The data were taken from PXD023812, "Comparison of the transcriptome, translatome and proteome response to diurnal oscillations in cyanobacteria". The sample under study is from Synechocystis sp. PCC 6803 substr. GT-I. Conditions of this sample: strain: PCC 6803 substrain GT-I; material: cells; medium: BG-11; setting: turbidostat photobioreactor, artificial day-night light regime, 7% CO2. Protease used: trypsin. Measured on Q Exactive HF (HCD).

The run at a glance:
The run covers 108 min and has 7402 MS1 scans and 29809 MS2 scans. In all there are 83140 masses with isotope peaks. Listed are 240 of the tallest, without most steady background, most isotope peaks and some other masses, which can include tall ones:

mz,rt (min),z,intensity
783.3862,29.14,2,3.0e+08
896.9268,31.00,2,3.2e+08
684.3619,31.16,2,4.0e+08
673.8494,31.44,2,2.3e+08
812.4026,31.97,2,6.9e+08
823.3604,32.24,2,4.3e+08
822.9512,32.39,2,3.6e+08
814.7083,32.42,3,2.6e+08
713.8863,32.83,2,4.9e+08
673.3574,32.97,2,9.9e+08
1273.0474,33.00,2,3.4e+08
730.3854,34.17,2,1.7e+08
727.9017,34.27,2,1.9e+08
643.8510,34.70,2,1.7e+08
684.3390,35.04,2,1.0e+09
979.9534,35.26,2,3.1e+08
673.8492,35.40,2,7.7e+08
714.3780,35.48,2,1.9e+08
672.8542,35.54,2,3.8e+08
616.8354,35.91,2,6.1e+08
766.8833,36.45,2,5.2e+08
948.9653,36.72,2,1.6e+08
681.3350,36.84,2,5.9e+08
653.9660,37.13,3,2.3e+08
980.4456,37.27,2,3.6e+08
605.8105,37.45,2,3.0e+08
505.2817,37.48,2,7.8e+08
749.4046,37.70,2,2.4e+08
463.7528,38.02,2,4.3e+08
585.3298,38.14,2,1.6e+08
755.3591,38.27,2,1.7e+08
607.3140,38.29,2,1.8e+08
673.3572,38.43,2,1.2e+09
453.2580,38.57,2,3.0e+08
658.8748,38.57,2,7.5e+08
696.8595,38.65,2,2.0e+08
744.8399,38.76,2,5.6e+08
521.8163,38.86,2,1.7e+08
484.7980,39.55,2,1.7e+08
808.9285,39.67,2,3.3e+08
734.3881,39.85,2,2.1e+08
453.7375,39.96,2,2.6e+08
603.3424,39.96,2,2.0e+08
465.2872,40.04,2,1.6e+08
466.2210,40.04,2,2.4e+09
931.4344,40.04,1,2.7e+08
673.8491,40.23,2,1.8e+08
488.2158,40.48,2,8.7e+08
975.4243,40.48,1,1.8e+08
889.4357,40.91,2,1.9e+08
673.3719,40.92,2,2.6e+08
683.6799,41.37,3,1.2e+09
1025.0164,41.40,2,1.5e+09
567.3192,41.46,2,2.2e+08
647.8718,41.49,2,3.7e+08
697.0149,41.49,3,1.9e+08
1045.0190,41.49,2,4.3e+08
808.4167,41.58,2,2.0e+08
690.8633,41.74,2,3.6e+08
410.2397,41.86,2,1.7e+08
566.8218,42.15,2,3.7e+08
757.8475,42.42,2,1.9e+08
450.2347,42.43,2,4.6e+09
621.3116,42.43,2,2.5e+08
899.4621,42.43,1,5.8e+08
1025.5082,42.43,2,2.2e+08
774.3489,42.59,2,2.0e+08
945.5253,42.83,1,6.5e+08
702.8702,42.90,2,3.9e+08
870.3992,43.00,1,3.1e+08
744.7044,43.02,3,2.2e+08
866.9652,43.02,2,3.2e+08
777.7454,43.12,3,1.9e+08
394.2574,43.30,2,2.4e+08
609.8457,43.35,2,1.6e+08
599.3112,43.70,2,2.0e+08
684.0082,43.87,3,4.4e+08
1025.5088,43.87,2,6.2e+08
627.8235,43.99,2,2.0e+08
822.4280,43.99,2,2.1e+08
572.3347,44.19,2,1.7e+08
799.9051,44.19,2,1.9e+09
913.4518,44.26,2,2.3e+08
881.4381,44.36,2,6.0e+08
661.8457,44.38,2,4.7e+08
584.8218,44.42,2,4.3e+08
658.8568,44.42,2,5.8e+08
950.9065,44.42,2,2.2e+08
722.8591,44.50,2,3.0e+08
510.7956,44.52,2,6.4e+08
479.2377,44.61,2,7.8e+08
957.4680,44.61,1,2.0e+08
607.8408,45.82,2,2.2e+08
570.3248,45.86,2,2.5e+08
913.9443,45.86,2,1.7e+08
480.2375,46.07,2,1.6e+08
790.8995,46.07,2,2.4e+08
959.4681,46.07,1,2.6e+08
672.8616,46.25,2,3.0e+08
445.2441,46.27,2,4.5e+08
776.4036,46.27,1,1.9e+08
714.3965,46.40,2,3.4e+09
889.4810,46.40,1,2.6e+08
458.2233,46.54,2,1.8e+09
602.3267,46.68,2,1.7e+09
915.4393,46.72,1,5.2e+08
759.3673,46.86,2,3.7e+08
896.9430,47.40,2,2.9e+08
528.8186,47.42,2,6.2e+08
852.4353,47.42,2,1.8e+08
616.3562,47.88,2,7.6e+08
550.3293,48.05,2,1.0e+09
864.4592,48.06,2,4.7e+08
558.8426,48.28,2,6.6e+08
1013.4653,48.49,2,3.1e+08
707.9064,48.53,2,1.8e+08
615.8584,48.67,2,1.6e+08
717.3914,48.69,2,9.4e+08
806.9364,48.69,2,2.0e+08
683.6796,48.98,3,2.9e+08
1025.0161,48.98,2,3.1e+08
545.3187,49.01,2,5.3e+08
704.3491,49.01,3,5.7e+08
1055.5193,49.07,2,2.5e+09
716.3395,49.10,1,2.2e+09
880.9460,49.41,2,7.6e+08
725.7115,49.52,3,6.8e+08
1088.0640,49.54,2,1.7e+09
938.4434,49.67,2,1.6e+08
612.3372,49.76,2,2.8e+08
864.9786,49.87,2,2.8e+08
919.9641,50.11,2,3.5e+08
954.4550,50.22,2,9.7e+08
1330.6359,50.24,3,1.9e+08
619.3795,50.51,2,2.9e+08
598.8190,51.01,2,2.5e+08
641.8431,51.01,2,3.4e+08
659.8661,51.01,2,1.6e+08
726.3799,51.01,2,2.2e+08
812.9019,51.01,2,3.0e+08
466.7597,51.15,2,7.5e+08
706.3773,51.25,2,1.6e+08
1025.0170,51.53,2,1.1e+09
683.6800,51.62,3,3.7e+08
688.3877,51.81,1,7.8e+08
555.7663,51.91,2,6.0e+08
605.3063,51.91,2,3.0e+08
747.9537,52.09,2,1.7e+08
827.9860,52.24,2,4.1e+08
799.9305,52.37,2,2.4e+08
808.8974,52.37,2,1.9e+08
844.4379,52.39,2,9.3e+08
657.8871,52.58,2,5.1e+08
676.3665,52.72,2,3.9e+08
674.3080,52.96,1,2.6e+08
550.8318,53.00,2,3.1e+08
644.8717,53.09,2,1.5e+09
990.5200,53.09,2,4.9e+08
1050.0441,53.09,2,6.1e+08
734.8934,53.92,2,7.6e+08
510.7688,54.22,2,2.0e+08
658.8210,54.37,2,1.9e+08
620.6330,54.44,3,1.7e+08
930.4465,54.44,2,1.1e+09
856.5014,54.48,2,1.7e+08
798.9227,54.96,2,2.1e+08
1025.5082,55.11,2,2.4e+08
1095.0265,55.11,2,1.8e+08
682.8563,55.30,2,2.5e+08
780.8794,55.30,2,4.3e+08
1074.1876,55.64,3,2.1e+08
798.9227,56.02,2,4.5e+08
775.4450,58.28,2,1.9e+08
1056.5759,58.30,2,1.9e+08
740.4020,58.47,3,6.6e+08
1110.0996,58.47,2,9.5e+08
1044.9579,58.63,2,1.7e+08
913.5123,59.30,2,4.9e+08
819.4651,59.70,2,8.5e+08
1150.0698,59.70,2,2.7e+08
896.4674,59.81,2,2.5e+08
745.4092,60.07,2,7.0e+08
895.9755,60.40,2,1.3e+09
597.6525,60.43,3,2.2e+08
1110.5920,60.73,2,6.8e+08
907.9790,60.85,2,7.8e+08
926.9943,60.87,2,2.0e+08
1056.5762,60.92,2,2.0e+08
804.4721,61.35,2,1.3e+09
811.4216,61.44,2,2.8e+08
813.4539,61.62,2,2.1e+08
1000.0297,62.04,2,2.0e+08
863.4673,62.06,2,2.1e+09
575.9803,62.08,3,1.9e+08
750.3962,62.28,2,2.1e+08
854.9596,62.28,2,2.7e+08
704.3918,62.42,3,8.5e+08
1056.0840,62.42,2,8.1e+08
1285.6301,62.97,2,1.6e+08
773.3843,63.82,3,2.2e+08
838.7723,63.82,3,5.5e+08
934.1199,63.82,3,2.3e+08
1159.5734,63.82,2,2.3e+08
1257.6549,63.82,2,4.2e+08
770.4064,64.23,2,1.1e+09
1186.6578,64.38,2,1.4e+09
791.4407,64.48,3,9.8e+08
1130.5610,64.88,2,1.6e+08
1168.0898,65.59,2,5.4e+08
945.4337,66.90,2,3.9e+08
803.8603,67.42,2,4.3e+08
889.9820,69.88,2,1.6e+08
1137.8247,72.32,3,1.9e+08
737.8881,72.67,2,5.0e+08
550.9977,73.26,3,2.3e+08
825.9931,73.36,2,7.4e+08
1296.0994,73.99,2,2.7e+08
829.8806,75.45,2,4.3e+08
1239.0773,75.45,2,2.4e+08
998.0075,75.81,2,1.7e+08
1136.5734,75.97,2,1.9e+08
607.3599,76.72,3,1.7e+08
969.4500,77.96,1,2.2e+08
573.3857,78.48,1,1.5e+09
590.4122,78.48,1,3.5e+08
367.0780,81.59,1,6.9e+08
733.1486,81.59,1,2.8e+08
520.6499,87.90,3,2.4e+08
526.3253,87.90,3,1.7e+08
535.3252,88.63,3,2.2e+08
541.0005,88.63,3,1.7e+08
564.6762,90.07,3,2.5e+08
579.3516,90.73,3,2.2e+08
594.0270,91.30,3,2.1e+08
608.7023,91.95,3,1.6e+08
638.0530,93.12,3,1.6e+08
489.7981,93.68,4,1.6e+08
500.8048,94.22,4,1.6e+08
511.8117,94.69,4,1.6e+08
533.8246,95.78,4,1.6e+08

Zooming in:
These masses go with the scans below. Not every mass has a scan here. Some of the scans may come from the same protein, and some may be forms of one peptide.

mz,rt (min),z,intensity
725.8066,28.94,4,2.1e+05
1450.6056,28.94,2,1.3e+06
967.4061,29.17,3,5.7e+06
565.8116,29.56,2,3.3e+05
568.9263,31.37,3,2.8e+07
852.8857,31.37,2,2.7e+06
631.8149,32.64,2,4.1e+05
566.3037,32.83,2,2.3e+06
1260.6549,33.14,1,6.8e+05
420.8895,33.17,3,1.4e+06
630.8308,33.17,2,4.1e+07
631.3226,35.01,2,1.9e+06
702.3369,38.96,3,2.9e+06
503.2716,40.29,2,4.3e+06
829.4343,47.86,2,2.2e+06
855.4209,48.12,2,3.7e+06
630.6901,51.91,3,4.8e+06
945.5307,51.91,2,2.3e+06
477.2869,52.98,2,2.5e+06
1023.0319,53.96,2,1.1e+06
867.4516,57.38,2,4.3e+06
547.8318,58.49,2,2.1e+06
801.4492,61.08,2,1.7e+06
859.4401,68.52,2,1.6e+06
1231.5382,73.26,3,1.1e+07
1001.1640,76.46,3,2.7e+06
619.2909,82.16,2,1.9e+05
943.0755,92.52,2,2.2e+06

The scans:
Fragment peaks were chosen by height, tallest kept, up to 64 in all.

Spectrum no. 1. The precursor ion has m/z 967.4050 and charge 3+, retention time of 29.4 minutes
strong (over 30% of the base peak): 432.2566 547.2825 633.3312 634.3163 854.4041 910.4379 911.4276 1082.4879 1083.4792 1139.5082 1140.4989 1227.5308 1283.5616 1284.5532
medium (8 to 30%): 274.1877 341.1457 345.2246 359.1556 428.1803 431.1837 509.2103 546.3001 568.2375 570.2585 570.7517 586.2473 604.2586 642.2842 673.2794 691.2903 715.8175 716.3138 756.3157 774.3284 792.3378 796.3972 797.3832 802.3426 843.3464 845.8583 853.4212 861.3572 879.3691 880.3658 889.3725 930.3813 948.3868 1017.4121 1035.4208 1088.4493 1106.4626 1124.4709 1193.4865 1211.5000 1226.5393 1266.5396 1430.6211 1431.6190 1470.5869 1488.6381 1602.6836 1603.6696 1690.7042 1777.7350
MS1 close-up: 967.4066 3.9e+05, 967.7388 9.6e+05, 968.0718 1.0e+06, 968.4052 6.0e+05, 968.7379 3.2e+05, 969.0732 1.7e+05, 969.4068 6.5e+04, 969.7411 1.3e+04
Assignments: 274.19 y2 +VR, 345.22 y3 +A, 432.26 y4 +S, 546.30 y5 +N, 633.33 y6 +S, 796.40 y7 +Y, 853.42 y8 +G, 910.44 y9 +G, 1082.49 y11 +N(+0.98)G, 1139.51 y12 +G, 570.26 y12^2, 1226.54 y13 +S, 1283.56 y14 +G, 642.28 y14^2, 1430.62 y15 +F, 715.82 y15^2, 1602.68 y17 +N(+0.98)G, 359.16 b4, 604.26 b7 +SSA, 691.29 b8 +S, 792.34 b9 +T, 879.37 b10 +S, 1124.47 b13 +SSA, 1211.50 b14 +S, 1470.59 b17 +SN(+0.98)G, 1266.54 y14-17, 880.37 y19-17^2, 341.15 b4-18, 428.18 b5-18, 586.25 b7-18, 673.28 b8-18, 774.33 b9-18, 861.36 b10-18, 948.39 b11-18, 1035.42 b12-18, 1106.46 b13-18, 1193.49 b14-18, 716.31 y15^2 M+1, 1431.62 y15 M+1
Proposed sequence: SPSSSSASTSSSASSN(+0.98)GFGSGN(+0.98)GGGYSNSAVR (prob. 80%); else SPSSSSASTSSSASSN(+0.98)GFGSGNGGGYSN(+0.98)SAVR (prob. 10%)
The fragments leave the site open.

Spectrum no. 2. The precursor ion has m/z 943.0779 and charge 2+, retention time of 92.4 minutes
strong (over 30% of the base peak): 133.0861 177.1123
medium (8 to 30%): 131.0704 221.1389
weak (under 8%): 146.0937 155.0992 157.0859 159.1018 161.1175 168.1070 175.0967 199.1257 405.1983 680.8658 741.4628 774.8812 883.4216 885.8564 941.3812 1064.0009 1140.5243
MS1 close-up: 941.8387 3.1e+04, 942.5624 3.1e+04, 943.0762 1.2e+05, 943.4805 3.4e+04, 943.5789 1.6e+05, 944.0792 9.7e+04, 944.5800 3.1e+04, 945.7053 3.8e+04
Assignments: none made
Proposed sequence: unknown

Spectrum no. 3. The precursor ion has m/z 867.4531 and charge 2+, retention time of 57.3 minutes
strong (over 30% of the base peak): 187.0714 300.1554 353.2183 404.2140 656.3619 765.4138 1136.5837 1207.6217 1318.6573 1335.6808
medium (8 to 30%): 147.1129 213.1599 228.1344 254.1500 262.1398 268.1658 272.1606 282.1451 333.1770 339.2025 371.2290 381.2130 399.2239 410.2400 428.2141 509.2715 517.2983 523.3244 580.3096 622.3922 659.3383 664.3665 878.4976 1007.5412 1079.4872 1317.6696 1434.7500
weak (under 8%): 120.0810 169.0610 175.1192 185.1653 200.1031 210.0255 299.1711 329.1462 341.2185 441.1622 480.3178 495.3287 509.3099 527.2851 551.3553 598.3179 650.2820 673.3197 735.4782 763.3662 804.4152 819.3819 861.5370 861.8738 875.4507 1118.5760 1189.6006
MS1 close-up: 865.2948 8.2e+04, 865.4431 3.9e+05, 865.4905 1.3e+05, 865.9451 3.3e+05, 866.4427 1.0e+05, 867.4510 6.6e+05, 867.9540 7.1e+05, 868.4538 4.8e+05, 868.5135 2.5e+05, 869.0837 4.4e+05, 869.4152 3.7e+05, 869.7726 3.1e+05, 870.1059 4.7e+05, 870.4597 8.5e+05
Assignments: 147.11 y1 +K, 262.14 y2 +D, 333.18 y3 +A, 404.21 y4 +A, 517.30 y5 +L, 664.37 y6 +F, 765.41 y7 +T, 878.50 y8 +L, 1007.54 y9 +E, 1136.58 y10 +E, 1207.62 y11 +A, 1335.68 y12 +Q, 1434.75 y13 +V, 187.07 b2 +EG, 300.16 b3 +L, 399.22 b4 +V, 527.29 b5 +Q, 598.32 b6 +A, 1118.58 y10-18, 1189.60 y11-18, 1317.67 y12-18, 1318.66 y12-17, 659.34 y12-18^2, 169.06 b2-18, 282.15 b3-18, 381.21 b4-18, 509.27 b5-18, 580.31 b6-18, 272.16 a3, 371.23 a4, 185.17 internal LV-28, 200.10 internal QA, 213.16 internal LV, 228.13 internal VQ, 299.17 internal VQA, 329.15 internal QAE, 341.22 internal LVQ, 428.21 internal VQAE, 120.08 immonium F
Proposed sequence: EGLVQAEELTFLAADK (prob. 99%)

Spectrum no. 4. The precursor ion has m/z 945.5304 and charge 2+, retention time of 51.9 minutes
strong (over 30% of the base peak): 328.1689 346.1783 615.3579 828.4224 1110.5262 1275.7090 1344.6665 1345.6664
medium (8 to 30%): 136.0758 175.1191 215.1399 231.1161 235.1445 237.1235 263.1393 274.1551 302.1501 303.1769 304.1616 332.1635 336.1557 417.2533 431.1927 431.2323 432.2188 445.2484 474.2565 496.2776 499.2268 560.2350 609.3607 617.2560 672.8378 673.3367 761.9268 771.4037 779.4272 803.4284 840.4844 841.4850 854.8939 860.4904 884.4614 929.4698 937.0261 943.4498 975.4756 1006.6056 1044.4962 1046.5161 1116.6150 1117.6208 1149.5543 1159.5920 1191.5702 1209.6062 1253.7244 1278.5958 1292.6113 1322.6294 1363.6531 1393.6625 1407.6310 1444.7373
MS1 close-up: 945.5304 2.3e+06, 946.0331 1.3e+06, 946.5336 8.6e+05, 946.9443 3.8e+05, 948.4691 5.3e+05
Assignments: 175.12 y1 +R, 303.18 y3 +AG, 615.36 y6 +NVV, 884.46 y9 +PGD, 761.93 y14^2, 496.28 b4, 609.36 b5 +I, 1006.61 b8 +IQR, 1275.71 b11 +PGD, 937.03 prec-17^2
Proposed sequence: (+26.02)-VLEQIIQRPGDNVVAGR (prob. 35%)

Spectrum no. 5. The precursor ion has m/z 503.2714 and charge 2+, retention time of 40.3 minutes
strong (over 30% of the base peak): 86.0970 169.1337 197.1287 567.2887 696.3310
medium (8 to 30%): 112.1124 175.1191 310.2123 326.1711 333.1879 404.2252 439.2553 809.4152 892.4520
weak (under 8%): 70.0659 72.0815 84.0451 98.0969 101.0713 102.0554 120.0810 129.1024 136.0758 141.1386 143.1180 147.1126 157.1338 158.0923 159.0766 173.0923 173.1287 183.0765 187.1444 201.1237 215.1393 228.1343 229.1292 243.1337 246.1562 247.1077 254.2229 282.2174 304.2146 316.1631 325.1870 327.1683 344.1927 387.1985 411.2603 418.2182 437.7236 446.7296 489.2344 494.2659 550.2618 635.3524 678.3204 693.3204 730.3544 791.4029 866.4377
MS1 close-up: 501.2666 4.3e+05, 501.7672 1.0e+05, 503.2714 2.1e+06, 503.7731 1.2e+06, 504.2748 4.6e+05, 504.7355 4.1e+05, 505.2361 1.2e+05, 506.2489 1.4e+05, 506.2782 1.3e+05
Assignments: 175.12 y1 +R, 246.16 y2 +A, 333.19 y3 +S, 404.23 y4 +A, 567.29 y5 +Y, 696.33 y6 +E, 809.42 y7 +L, 866.44 y8 +G, 197.13 b2 +(+26.02)-IG, 310.21 b3 +L, 439.26 b4 +E, 158.09 y1-17, 229.13 y2-17, 316.16 y3-17, 387.20 y4-17, 550.26 y5-17, 678.32 y6-18, 791.40 y7-18, 112.11 a1, 169.13 a2, 282.22 a3, 411.26 a4, 494.27 prec-18^2, 159.08 internal AS, 215.14 internal LE-28, 243.13 internal LE, 84.05 immonium E-18, 86.10 immonium L/I, 102.06 immonium E, 136.08 immonium Y
Proposed sequence: (+26.02)-IGLEYASAR (prob. 75%)

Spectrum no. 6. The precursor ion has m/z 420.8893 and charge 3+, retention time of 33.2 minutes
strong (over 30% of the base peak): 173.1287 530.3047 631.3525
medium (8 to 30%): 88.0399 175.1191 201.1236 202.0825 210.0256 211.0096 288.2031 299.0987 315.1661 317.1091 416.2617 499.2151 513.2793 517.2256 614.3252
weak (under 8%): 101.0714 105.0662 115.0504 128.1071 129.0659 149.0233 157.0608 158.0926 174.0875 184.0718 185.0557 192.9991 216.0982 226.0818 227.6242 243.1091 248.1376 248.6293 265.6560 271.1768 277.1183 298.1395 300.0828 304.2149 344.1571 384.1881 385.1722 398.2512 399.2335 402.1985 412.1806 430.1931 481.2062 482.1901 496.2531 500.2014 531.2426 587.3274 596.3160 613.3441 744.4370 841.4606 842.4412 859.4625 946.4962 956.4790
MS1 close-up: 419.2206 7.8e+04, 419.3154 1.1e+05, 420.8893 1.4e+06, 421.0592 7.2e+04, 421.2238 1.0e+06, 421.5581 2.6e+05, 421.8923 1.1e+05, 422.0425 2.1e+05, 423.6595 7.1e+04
Assignments: 175.12 y1 +R, 288.20 y2 +I, 416.26 y3 +Q, 530.30 y4 +N, 265.66 y4^2, 631.35 y5 +T, 744.44 y6 +I, 859.46 y7 +D, 946.50 y8 +S, 201.12 b2 +SI, 315.17 b3 +N, 402.20 b4 +S, 517.23 b5 +D, 158.09 y1-17, 271.18 y2-17, 398.25 y3-18, 399.23 y3-17, 513.28 y4-17, 613.34 y5-18, 614.33 y5-17, 841.46 y7-18, 842.44 y7-17, 298.14 b3-17, 384.19 b4-18, 385.17 b4-17, 499.22 b5-18, 500.20 b5-17, 173.13 a2, 174.09 internal NS-28, 184.07 internal NS-18, 202.08 internal NS, 216.10 internal TN, 243.11 internal NQ, 299.10 internal NSD-18, 317.11 internal NSD, 344.16 internal TNQ, 430.19 internal INSD, 88.04 immonium D, 101.07 immonium Q
Proposed sequence: SINSDITNQIR (prob. 99%)

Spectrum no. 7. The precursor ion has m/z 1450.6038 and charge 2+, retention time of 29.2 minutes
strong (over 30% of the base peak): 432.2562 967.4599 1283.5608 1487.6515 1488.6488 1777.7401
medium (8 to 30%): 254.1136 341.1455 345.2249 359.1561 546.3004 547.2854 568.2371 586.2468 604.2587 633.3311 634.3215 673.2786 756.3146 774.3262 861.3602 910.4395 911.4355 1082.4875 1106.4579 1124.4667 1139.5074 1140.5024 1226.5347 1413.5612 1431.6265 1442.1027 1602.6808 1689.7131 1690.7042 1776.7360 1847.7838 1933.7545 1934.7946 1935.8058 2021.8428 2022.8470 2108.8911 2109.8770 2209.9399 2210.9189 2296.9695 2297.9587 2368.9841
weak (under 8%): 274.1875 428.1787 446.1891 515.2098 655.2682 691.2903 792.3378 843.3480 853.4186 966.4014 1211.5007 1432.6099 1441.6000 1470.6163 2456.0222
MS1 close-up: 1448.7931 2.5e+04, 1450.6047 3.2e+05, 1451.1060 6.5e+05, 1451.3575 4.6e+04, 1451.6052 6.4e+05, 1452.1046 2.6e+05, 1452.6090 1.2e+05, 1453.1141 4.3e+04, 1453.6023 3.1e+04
Assignments: 274.19 y2 +VR, 345.22 y3 +A, 432.26 y4 +S, 546.30 y5 +N, 633.33 y6 +S, 853.42 y8 +GY, 910.44 y9 +G, 967.46 y10 +G, 1082.49 y11 +N(+0.98), 1139.51 y12 +G, 1226.53 y13 +S, 1283.56 y14 +G, 1487.65 y16 +GF, 1602.68 y17 +N(+0.98), 1689.71 y18 +S, 1776.74 y19 +S, 1847.78 y20 +A, 2021.84 y22 +SS, 2108.89 y23 +S, 2209.94 y24 +T, 2296.97 y25 +S, 359.16 b4, 446.19 b5 +S, 604.26 b7 +SA, 691.29 b8 +S, 792.34 b9 +T, 966.40 b11 +SS, 1124.47 b13 +SA, 1211.50 b14 +S, 1413.56 b16 +SN(+0.98), 1933.75 b22, 1470.62 y16-17, 254.11 b3-18, 341.15 b4-18, 428.18 b5-18, 515.21 b6-18, 586.25 b7-18, 673.28 b8-18, 774.33 b9-18, 861.36 b10-18, 1106.46 b13-18, 1441.60 prec-18^2, 1442.10 prec-17^2, 911.44 y9 M+1, 1140.50 y12 M+1, 1488.65 y16 M+1, 1690.70 y18 M+1, 1777.74 y19 M+1, 2022.85 y22 M+1, 2297.96 y25 M+1
Proposed sequence: SPSSSSASTSSSASSN(+0.98)GFGSGN(+0.98)GGGYSNSAVR (prob. 99%)

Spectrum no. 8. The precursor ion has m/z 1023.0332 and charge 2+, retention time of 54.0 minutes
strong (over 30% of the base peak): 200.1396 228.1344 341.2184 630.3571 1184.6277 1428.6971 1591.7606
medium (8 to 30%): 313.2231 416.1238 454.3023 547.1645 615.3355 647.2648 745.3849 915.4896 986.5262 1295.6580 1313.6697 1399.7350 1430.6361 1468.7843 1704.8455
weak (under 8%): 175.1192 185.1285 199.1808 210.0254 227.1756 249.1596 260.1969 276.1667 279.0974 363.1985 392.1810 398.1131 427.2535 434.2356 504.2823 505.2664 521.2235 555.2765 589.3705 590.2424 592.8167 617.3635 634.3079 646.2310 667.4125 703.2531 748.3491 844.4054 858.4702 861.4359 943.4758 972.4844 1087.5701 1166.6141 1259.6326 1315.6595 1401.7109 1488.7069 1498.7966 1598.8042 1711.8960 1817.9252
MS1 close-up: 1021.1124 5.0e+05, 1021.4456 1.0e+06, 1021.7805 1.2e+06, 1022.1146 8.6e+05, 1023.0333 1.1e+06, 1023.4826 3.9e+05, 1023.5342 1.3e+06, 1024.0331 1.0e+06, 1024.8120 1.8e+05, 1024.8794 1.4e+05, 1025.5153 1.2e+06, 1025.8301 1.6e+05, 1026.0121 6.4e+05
Assignments: 175.12 y1 +R, 276.17 y2 +T, 363.20 y3 +S, 434.24 y4 +A, 630.36 y6 +PV, 745.38 y7 +D, 858.47 y8 +L, 915.49 y9 +G, 986.53 y10 +A, 1087.57 y11 +T, 1184.63 y12 +P, 592.82 y12^2, 1313.67 y13 +E, 1428.70 y14 +D, 1591.76 y15 +Y, 1704.85 y16 +L, 1817.93 y17 +L, 228.13 b2 +NI, 341.22 b3 +L, 454.30 b4 +L, 617.36 b5 +Y, 861.44 b7 +DE, 1166.61 y12-18, 1295.66 y13-18, 844.41 b7-17, 200.14 a2, 313.22 a3, 589.37 a5, 199.18 internal IL-28, 227.18 internal IL, 279.10 internal YD, 392.18 internal LYD, 505.27 internal LLYD, 521.22 internal LYDE, 555.28 internal PTAGLD
Proposed sequence: NILLYDEPTAGLDPVASTR (prob. 99%)

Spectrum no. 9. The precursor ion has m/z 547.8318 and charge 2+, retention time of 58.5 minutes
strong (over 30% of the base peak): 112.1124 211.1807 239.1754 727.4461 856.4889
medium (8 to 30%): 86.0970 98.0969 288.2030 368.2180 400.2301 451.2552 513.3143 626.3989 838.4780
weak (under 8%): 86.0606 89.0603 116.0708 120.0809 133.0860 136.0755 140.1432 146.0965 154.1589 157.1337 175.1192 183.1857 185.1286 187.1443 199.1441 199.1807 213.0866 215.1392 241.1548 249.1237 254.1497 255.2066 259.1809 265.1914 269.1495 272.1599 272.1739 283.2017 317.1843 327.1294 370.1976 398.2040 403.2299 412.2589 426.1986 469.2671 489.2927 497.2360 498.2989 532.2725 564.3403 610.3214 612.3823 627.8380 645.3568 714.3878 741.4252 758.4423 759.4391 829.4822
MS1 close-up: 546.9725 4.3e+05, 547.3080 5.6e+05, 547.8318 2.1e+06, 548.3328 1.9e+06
Assignments: 116.07 y1 +P, 272.17 y2 +R, 400.23 y3 +Q, 513.31 y4 +I, 626.40 y5 +I, 727.45 y6 +T, 856.49 y7 +E, 239.18 b2 +(+26.02)-VL, 368.22 b3 +E, 469.27 b4 +T, 838.48 y7-18, 451.26 b4-18, 564.34 b5-18, 98.10 a1, 211.18 a2, 187.14 internal TI-28, 215.14 internal TI, 86.10 immonium L/I
Proposed sequence: (+26.02)-VLETIIQRP (prob. 75%)

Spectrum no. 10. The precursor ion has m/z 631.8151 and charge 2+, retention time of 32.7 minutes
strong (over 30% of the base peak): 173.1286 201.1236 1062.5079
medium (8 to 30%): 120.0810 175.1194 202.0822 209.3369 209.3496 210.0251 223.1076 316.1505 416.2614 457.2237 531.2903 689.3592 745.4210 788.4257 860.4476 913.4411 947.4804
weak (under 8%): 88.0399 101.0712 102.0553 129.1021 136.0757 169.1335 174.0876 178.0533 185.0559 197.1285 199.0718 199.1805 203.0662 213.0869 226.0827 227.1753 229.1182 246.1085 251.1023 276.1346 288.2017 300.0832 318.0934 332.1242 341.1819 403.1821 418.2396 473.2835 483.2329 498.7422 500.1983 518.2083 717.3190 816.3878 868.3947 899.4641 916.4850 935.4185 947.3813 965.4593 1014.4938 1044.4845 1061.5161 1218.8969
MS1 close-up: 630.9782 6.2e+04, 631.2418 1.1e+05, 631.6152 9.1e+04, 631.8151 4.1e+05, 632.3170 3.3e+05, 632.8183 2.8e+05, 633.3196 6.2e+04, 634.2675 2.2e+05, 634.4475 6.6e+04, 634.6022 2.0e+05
Relative to scan 6, this peptide measures about 1.97 Da heavier. The peaks in common include that scan's b2, y1, y2 and y3.
Assignments: 175.12 y1 +R, 288.20 y2 +I, 416.26 y3 +Q, 531.29 y4 +N(+0.98), 745.42 y6 +IT, 860.45 y7 +D, 947.48 y8 +S, 1062.51 y9 +N(+0.98), 201.12 b2 +SI, 316.15 b3 +N(+0.98), 403.18 b4 +S, 518.21 b5 +D, 500.20 b5-18, 173.13 a2, 185.06 internal N(+0.98)S-18, 203.07 internal N(+0.98)S, 229.12 internal IN(+0.98), 300.08 internal N(+0.98)SD-18, 318.09 internal N(+0.98)SD, 88.04 immonium D, 101.07 immonium Q
Proposed sequence: SIN(+0.98)SDITN(+0.98)QIR (prob. 98%)

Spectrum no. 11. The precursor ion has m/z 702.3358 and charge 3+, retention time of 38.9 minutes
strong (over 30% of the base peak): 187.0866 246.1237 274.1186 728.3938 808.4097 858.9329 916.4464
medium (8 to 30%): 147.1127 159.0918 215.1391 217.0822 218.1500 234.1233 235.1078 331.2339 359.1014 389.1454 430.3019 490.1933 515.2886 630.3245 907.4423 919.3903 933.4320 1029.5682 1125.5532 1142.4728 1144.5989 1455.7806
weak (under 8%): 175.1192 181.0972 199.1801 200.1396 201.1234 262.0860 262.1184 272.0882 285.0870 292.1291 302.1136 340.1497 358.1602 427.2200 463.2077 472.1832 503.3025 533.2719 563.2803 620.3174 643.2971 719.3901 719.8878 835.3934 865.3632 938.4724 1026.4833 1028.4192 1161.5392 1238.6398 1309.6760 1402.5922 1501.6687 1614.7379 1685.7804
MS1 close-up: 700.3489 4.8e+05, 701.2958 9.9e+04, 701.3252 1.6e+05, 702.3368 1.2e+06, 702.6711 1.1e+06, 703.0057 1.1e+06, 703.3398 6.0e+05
Assignments: 147.11 y1 +K, 218.15 y2 +A, 331.23 y3 +L, 430.30 y4 +V, 1029.57 y10, 515.29 y10^2, 1144.60 y11 +D, 1455.78 y14 +PTI, 728.39 y14^2, 808.41 y15^2 +C(+57.02), 858.93 y16^2 +T, 916.45 y17^2 +D, 274.12 b2 +SW, 389.15 b3 +D, 490.19 b4 +T, 200.14 y2-18, 201.12 y2-17, 719.39 y14-18^2, 907.44 y17-18^2, 472.18 b4-18, 246.12 a2, 215.14 internal TI, 217.08 internal DT, 262.09 internal TC(+57.02), 302.11 internal WD, 427.22 internal PTID, 159.09 immonium W, 719.89 y14-18^2 M+1
Proposed sequence: SWDTC(+57.02)PTIDGGREAEVLAK (prob. 99%)

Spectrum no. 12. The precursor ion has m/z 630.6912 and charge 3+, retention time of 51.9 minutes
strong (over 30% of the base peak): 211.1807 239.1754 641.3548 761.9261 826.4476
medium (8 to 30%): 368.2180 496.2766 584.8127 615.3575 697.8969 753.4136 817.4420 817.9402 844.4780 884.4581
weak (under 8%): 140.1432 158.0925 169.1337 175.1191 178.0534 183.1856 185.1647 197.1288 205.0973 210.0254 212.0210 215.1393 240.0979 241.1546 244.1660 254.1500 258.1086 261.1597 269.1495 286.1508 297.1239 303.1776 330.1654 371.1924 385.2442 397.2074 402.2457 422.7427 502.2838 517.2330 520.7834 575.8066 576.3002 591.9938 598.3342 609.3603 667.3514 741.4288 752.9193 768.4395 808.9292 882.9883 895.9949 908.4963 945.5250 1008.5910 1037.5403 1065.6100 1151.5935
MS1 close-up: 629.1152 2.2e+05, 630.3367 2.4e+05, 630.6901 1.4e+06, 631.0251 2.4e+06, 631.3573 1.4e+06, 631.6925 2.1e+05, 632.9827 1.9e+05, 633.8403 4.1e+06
Assignments: 175.12 y1 +R, 303.18 y3 +AG, 402.25 y4 +V, 615.36 y6 +NV, 884.46 y9 +PGD, 520.78 y10^2 +R, 584.81 y11^2 +Q, 641.35 y12^2 +I, 697.90 y13^2 +I, 761.93 y14^2 +Q, 826.45 y15^2 +E, 882.99 y16^2 +L, 239.18 b2 +(+26.02)-VL, 368.22 b3 +E, 496.28 b4 +Q, 609.36 b5 +I, 158.09 y1-17, 286.15 y3-17, 598.33 y6-17, 1151.59 y11-17, 575.81 y11-18^2, 576.30 y11-17^2, 752.92 y14-18^2, 753.41 y14-17^2, 817.44 y15-18^2, 817.94 y15-17^2, 211.18 a2, 945.53 prec^2, 240.10 internal EQ-18, 258.11 internal EQ, 371.19 internal LEQ
Proposed sequence: (+26.02)-VLEQIIQRPGDNVVAGR (prob. 80%)

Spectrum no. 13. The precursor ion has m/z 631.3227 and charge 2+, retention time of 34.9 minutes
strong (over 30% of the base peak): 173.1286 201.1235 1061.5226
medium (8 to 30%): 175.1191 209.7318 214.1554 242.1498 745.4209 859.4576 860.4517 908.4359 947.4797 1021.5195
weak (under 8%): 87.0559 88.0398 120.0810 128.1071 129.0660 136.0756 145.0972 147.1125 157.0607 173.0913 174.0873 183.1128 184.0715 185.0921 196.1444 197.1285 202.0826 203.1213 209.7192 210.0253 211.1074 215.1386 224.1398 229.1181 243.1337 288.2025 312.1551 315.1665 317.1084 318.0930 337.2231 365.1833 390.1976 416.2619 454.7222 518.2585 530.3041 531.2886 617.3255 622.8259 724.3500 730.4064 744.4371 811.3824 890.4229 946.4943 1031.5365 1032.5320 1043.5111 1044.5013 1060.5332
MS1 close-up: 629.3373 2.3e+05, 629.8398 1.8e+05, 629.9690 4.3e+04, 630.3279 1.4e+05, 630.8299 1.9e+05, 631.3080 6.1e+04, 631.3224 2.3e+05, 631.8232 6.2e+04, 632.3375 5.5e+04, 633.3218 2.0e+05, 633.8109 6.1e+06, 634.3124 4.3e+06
Relative to scan 10, this peptide measures about 0.98 Da lighter. Recurring here: scan 10's b2, y1, y2, y3, y4, y6, y7 and y8. Moved by the same mass: scan 10's b3 to 315.17, y9 to 1061.52.
Assignments: 175.12 y1 +R, 288.20 y2 +I, 416.26 y3 +Q, 531.29 y4 +N(+0.98), 745.42 y6 +IT, 860.45 y7 +D, 947.48 y8 +S, 1061.52 y9 +N, 201.12 b2 +SI, 315.17 b3 +N, 1043.51 y9-18, 1044.50 y9-17, 183.11 b2-18, 173.13 a2, 174.09 internal NS-28, 184.07 internal NS-18, 197.13 internal IT-18, 202.08 internal NS, 214.16 internal QI-28, 215.14 internal IT, 229.12 internal DI, 242.15 internal QI, 317.11 internal NSD, 87.06 immonium N, 88.04 immonium D
Proposed sequence: SINSDITN(+0.98)QIR (prob. 90%)

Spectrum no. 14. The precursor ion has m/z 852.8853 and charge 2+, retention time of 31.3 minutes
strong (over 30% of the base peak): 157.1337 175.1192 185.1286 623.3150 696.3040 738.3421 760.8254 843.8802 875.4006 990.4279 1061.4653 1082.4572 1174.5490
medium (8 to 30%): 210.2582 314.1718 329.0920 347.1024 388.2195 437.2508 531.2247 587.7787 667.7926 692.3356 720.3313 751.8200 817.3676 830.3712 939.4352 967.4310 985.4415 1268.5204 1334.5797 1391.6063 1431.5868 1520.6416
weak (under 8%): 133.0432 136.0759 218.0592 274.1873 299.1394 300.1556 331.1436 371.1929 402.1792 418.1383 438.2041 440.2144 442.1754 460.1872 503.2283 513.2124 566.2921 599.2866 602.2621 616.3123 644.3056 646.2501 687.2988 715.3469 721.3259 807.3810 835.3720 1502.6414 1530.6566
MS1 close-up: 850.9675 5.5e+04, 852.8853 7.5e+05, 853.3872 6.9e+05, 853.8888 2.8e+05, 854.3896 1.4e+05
Assignments: 175.12 y1 +R, 274.19 y2 +V, 437.25 y3 +Y, 566.29 y4 +E, 623.32 y5 +G, 738.34 y6 +N(+0.98), 875.40 y7 +H, 438.20 y7^2, 990.43 y8 +D, 1061.47 y9 +A, 1174.55 y10 +L, 587.78 y10^2, 1334.58 y11 +C(+57.02), 667.79 y11^2, 1391.61 y12 +G, 696.30 y12^2, 1520.64 y13 +E, 760.83 y13^2, 817.37 y14^2 +L, 185.13 b2 +AL, 314.17 b3 +E, 371.19 b4 +G, 531.22 b5 +C(+57.02), 644.31 b6 +L, 715.35 b7 +A, 830.37 b8 +D, 967.43 b9 +H, 1082.46 b10 +N(+0.98), 1268.52 b12 +GE, 1431.59 b13 +Y, 1530.66 b14 +V, 720.33 y6-18, 687.30 y12-18^2, 1502.64 y13-18, 751.82 y13-18^2, 513.21 b5-18, 157.13 a2, 503.23 a5, 616.31 a6, 939.44 a9, 843.88 prec-18^2, 218.06 internal GC(+57.02), 300.16 internal LEG, 329.09 internal EGC(+57.02)-18, 331.14 internal GC(+57.02)L, 347.10 internal EGC(+57.02), 402.18 internal GC(+57.02)LA, 460.19 internal LEGC(+57.02), 133.04 immonium C(cam), 136.08 immonium Y
Proposed sequence: ALEGC(+57.02)LADHN(+0.98)GEYVR (prob. 99%)

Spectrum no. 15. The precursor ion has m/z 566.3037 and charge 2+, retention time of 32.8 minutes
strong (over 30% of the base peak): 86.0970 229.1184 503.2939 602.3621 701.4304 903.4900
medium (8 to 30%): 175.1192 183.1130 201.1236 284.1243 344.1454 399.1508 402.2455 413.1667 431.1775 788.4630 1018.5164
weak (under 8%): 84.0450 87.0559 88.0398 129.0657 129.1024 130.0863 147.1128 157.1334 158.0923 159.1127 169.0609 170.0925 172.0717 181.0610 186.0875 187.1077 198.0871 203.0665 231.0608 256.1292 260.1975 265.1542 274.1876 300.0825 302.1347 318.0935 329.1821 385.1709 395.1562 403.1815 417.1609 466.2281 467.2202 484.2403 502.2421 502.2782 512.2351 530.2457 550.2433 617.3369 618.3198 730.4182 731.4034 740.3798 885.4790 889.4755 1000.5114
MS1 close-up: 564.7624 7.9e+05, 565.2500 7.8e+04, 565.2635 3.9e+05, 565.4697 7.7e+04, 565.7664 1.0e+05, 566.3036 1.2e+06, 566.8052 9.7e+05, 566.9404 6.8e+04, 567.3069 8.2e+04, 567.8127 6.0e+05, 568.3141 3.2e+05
Assignments: 175.12 y1 +R, 274.19 y2 +V, 402.25 y3 +Q, 503.29 y4 +T, 602.36 y5 +V, 701.43 y6 +V, 788.46 y7 +S, 903.49 y8 +N(+0.98), 1018.52 y9 +D, 229.12 b2 +LD, 344.15 b3 +N(+0.98), 431.18 b4 +S, 530.25 b5 +V, 158.09 y1-17, 885.48 y8-18, 1000.51 y9-18, 413.17 b4-18, 512.24 b5-18, 201.12 a2, 403.18 a4, 159.11 internal SV-28, 187.11 internal SV, 203.07 internal N(+0.98)S, 231.06 internal DN(+0.98), 284.12 internal N(+0.98)SV-18, 300.08 internal DN(+0.98)S-18, 302.13 internal N(+0.98)SV, 318.09 internal DN(+0.98)S, 329.18 internal VTQ, 417.16 internal DN(+0.98)SV, 84.05 immonium Q-17, 86.10 immonium L/I, 88.04 immonium D
Proposed sequence: LDN(+0.98)SVVTQVR (prob. 99%)

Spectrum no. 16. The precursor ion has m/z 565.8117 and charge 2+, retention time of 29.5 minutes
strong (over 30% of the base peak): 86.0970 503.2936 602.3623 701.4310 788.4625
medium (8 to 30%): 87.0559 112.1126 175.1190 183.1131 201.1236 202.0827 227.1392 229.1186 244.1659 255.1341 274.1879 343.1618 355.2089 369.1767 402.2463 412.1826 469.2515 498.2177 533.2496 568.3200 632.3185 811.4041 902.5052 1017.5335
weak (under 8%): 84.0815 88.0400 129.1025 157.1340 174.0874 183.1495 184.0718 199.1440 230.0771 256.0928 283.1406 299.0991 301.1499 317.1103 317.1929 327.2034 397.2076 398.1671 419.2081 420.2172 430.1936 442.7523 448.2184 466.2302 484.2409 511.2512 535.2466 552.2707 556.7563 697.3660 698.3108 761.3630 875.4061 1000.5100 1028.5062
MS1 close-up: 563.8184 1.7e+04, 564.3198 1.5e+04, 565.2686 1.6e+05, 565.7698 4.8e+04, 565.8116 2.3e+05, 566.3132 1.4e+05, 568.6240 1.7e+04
Relative to scan 15, the neutral mass is about 0.98 Da lighter. Recurring here: that scan's b2, y1, y2, y3, y4, y5, y6 and y7. Shifted by that mass: that scan's b3 to 343.16, b4 to 430.19, y8 to 902.51, y9 to 1017.53.
Assignments: 175.12 y1 +R, 274.19 y2 +V, 402.25 y3 +Q, 503.29 y4 +T, 602.36 y5 +V, 701.43 y6 +V, 788.46 y7 +S, 902.51 y8 +N, 1017.53 y9 +D, 229.12 b2 +LD, 343.16 b3 +N, 430.19 b4 +S, 442.75 y8-18^2, 1000.51 y9-17, 412.18 b4-18, 511.25 b5-18, 201.12 a2, 174.09 internal NS-28, 184.07 internal NS-18, 199.14 internal VV, 202.08 internal NS, 230.08 internal DN, 283.14 internal NSV-18, 299.10 internal DNS-18, 301.15 internal NSV, 317.11 internal DNS, 86.10 immonium L/I, 87.06 immonium N, 88.04 immonium D
Proposed sequence: LDNSVVTQVR (prob. 99%)

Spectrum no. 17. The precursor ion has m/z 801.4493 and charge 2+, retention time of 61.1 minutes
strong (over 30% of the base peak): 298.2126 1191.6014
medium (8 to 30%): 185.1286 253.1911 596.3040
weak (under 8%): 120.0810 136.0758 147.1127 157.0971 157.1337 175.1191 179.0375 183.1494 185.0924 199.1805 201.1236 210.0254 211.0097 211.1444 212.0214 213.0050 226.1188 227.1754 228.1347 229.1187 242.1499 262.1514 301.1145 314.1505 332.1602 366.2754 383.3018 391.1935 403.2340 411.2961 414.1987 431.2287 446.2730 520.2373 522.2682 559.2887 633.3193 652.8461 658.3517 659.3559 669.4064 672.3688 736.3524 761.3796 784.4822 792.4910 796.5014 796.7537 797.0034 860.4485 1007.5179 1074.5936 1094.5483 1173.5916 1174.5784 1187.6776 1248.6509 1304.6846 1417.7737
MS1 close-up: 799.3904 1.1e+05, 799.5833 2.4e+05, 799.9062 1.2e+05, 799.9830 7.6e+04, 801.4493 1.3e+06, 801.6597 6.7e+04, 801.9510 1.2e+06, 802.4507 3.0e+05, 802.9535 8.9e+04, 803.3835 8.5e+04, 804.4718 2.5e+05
Assignments: 175.12 y1 +R, 262.15 y2 +S, 391.19 y3 +E, 520.24 y4 +E, 633.32 y5 +I, 761.38 y6 +Q, 860.45 y7 +V, 1007.52 y8 +F, 1094.55 y9 +S, 1191.60 y10 +P, 596.30 y10^2, 1304.68 y11 +L, 652.85 y11^2, 1417.77 y12 +L, 185.13 b2 +LA, 298.21 b3 +L, 411.30 b4 +L, 1173.59 y10-18, 1174.58 y10-17, 157.13 a2, 383.30 a4, 157.10 internal PS-28, 183.15 internal LP-28, 185.09 internal PS, 199.18 internal LL-28, 211.14 internal LP, 227.18 internal LL, 228.13 internal VQ, 242.15 internal QI, 314.15 internal PSF-18, 332.16 internal PSF, 431.23 internal PSFV, 559.29 internal PSFVQ, 672.37 internal PSFVQI, 120.08 immonium F
Proposed sequence: LALLPSFVQIEESR (prob. 99%)
Probable second peptide in the scan: DGQLIYELPLVNAR (2+, m/z 800.94): 301.11 b3, 414.20 b4, 669.41 y6, 1074.59 y9, 1187.68 y10

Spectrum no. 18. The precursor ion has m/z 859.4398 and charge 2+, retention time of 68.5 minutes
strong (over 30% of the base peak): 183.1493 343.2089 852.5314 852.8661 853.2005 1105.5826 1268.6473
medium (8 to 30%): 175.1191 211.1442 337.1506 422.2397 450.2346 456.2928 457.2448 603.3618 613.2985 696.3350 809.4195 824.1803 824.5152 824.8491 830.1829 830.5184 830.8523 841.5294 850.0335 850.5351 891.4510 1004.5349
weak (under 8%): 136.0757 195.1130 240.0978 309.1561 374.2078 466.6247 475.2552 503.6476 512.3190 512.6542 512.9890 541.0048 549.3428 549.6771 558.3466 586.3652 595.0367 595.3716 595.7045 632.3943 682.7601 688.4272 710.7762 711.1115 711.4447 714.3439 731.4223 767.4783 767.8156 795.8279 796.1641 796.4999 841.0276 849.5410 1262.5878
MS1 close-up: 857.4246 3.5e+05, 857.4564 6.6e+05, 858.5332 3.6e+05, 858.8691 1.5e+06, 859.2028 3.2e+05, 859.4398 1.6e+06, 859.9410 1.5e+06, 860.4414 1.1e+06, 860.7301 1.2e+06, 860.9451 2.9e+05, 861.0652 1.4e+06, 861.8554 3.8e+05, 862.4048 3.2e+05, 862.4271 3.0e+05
Assignments: 175.12 y1 +R, 343.21 y3 +PA, 456.29 y4 +I, 603.36 y5 +F, 731.42 y6 +Q, 891.45 y7 +C(+57.02), 1004.53 y8 +L, 1105.58 y9 +T, 1268.65 y10 +Y, 240.10 b2 +(-17.03)-QQ, 337.15 b3 +P, 450.23 b4 +I, 613.30 b5 +Y, 714.34 b6 +T, 1262.59 b10, 696.34 b6-18, 809.42 b7-18, 309.16 a3, 422.24 a4, 183.15 internal PI-28, 211.14 internal PI, 374.21 internal PIY, 475.26 internal PIYT, 136.08 immonium Y
Proposed sequence: (-17.03)-QQPIYTLC(+57.02)QFIPAR (prob. 99%)

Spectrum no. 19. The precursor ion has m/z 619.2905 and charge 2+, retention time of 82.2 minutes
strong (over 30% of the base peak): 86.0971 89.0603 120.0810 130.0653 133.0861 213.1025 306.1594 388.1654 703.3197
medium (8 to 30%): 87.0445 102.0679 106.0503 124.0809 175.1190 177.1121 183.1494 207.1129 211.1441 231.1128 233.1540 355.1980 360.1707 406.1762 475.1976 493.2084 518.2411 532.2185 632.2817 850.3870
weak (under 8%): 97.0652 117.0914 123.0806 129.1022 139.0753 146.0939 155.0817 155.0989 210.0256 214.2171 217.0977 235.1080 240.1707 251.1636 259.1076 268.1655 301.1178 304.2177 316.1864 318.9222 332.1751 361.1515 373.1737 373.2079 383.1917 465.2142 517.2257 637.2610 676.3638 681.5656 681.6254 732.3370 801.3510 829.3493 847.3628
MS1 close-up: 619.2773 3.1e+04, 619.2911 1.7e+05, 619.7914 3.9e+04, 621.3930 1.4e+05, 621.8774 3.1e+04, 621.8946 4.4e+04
Assignments: 106.05 y1 +S, 316.19 y3 +PI, 373.21 y4 +G, 259.11 b2 +(-17.03)-QF, 406.18 b3 +F, 493.21 b4 +S, 637.26 b6 +GS, 355.20 y4-18, 388.17 b3-18, 475.20 b4-18, 532.22 b5-18, 732.34 b7-18, 847.36 b8-18, 231.11 a2, 465.21 a4, 268.17 internal GPI, 373.17 internal GSID, 383.19 internal IDGP, 86.10 immonium L/I, 120.08 immonium F
Proposed sequence: (-17.03)-QFFSGSIDGPIS (prob. 99%)

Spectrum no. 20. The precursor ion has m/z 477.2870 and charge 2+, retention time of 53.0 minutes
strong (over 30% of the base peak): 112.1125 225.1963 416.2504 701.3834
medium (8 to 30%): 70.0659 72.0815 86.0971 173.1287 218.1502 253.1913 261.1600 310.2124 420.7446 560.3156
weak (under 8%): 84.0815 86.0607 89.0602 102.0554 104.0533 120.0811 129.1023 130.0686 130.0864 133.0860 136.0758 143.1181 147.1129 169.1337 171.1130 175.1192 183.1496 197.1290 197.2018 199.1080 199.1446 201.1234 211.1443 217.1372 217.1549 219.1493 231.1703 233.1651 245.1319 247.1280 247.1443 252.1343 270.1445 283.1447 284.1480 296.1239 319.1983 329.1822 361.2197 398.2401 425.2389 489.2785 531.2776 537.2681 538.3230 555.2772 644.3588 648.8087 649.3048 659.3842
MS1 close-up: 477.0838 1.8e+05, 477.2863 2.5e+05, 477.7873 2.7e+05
Assignments: 147.11 y1 +K, 218.15 y2 +A, 319.20 y3 +T, 416.25 y4 +P, 531.28 y5 +D, 644.36 y6 +I, 701.38 y7 +G, 253.19 b2 +(+26.02)-LL, 310.21 b3 +G, 538.32 b5 +ID, 129.10 y1-18, 130.09 y1-17, 201.12 y2-17, 398.24 y4-18, 112.11 a1, 225.20 a2, 143.12 internal LG-28, 171.11 internal LG, 199.11 internal PT, 252.13 internal PTA-18, 270.14 internal PTA, 70.07 immonium P, 84.08 immonium K-17, 86.10 immonium L/I
Proposed sequence: (+26.02)-LLGIDPTAK (prob. 80%)

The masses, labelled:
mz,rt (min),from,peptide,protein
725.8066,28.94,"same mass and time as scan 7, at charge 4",SPSSSSASTSSSASSN(+0.98)GFGSGN(+0.98)GGGYSNSAVR,ccmM
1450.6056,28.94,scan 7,SPSSSSASTSSSASSN(+0.98)GFGSGN(+0.98)GGGYSNSAVR,ccmM
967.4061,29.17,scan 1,SPSSSSASTSSSASSN(+0.98)GFGSGN(+0.98)GGGYSNSAVR (site uncertain),ccmM
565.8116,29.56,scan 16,LDNSVVTQVR,ccmM
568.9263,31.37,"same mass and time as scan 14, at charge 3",ALEGC(+57.02)LADHN(+0.98)GEYVR,ccmM
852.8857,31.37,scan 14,ALEGC(+57.02)LADHN(+0.98)GEYVR,ccmM
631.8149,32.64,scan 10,SIN(+0.98)SDITN(+0.98)QIR,ccmM
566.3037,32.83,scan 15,LDN(+0.98)SVVTQVR,ccmM
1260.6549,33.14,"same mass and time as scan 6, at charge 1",SINSDITNQIR,ccmM
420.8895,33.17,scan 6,SINSDITNQIR,ccmM
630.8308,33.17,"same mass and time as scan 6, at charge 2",SINSDITNQIR,ccmM
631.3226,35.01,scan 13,SINSDITN(+0.98)QIR,ccmM
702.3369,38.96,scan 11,SWDTC(+57.02)PTIDGGREAEVLAK,ccmM
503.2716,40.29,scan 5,(+26.02)-IGLEYASAR (uncertain),"ccmM, if the peptide is right"
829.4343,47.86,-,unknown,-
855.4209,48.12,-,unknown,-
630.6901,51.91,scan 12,(+26.02)-VLEQIIQRPGDNVVAGR (uncertain),"ccmM, if the peptide is right"
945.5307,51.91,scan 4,(+26.02)-VLEQIIQRPGDNVVAGR (only a guess),"ccmM, if the peptide is right"
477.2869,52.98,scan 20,(+26.02)-LLGIDPTAK (uncertain),"ccmM, if the peptide is right"
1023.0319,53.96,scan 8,NILLYDEPTAGLDPVASTR,ABC transporter (P72734)
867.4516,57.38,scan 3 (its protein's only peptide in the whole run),EGLVQAEELTFLAADK,frp (rests on one peptide)
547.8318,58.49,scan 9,(+26.02)-VLETIIQRP (uncertain),"ccmM, if the peptide is right"
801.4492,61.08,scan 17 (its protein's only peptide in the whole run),LALLPSFVQIEESR,Sll1265 protein (P73551) (rests on one peptide)
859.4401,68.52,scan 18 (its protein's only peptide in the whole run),(-17.03)-QQPIYTLC(+57.02)QFIPAR,Ssr1256 protein (P74639) (rests on one peptide)
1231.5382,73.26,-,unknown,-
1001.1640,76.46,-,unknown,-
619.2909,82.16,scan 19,(-17.03)-QFFSGSIDGPIS,ABC transporter (P72734)
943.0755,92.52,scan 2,unknown,-

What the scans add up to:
- Scans 1, 6, 7, 10, 11, 13, 14, 15 and 16: 5 peptides of Carboxysome assembly protein CcmM (ccmM, P72758). These scans cover residues 242-252, 510-528, 571-612 and 653-667 of its 687 residues. Scans 4, 5, 9, 12 and 20 may belong here too.
- Scans 8 and 19: 2 peptides of ABC transporter (sll1041, P72734). These scans cover residues 169-187 and 249-260 of its 260 residues.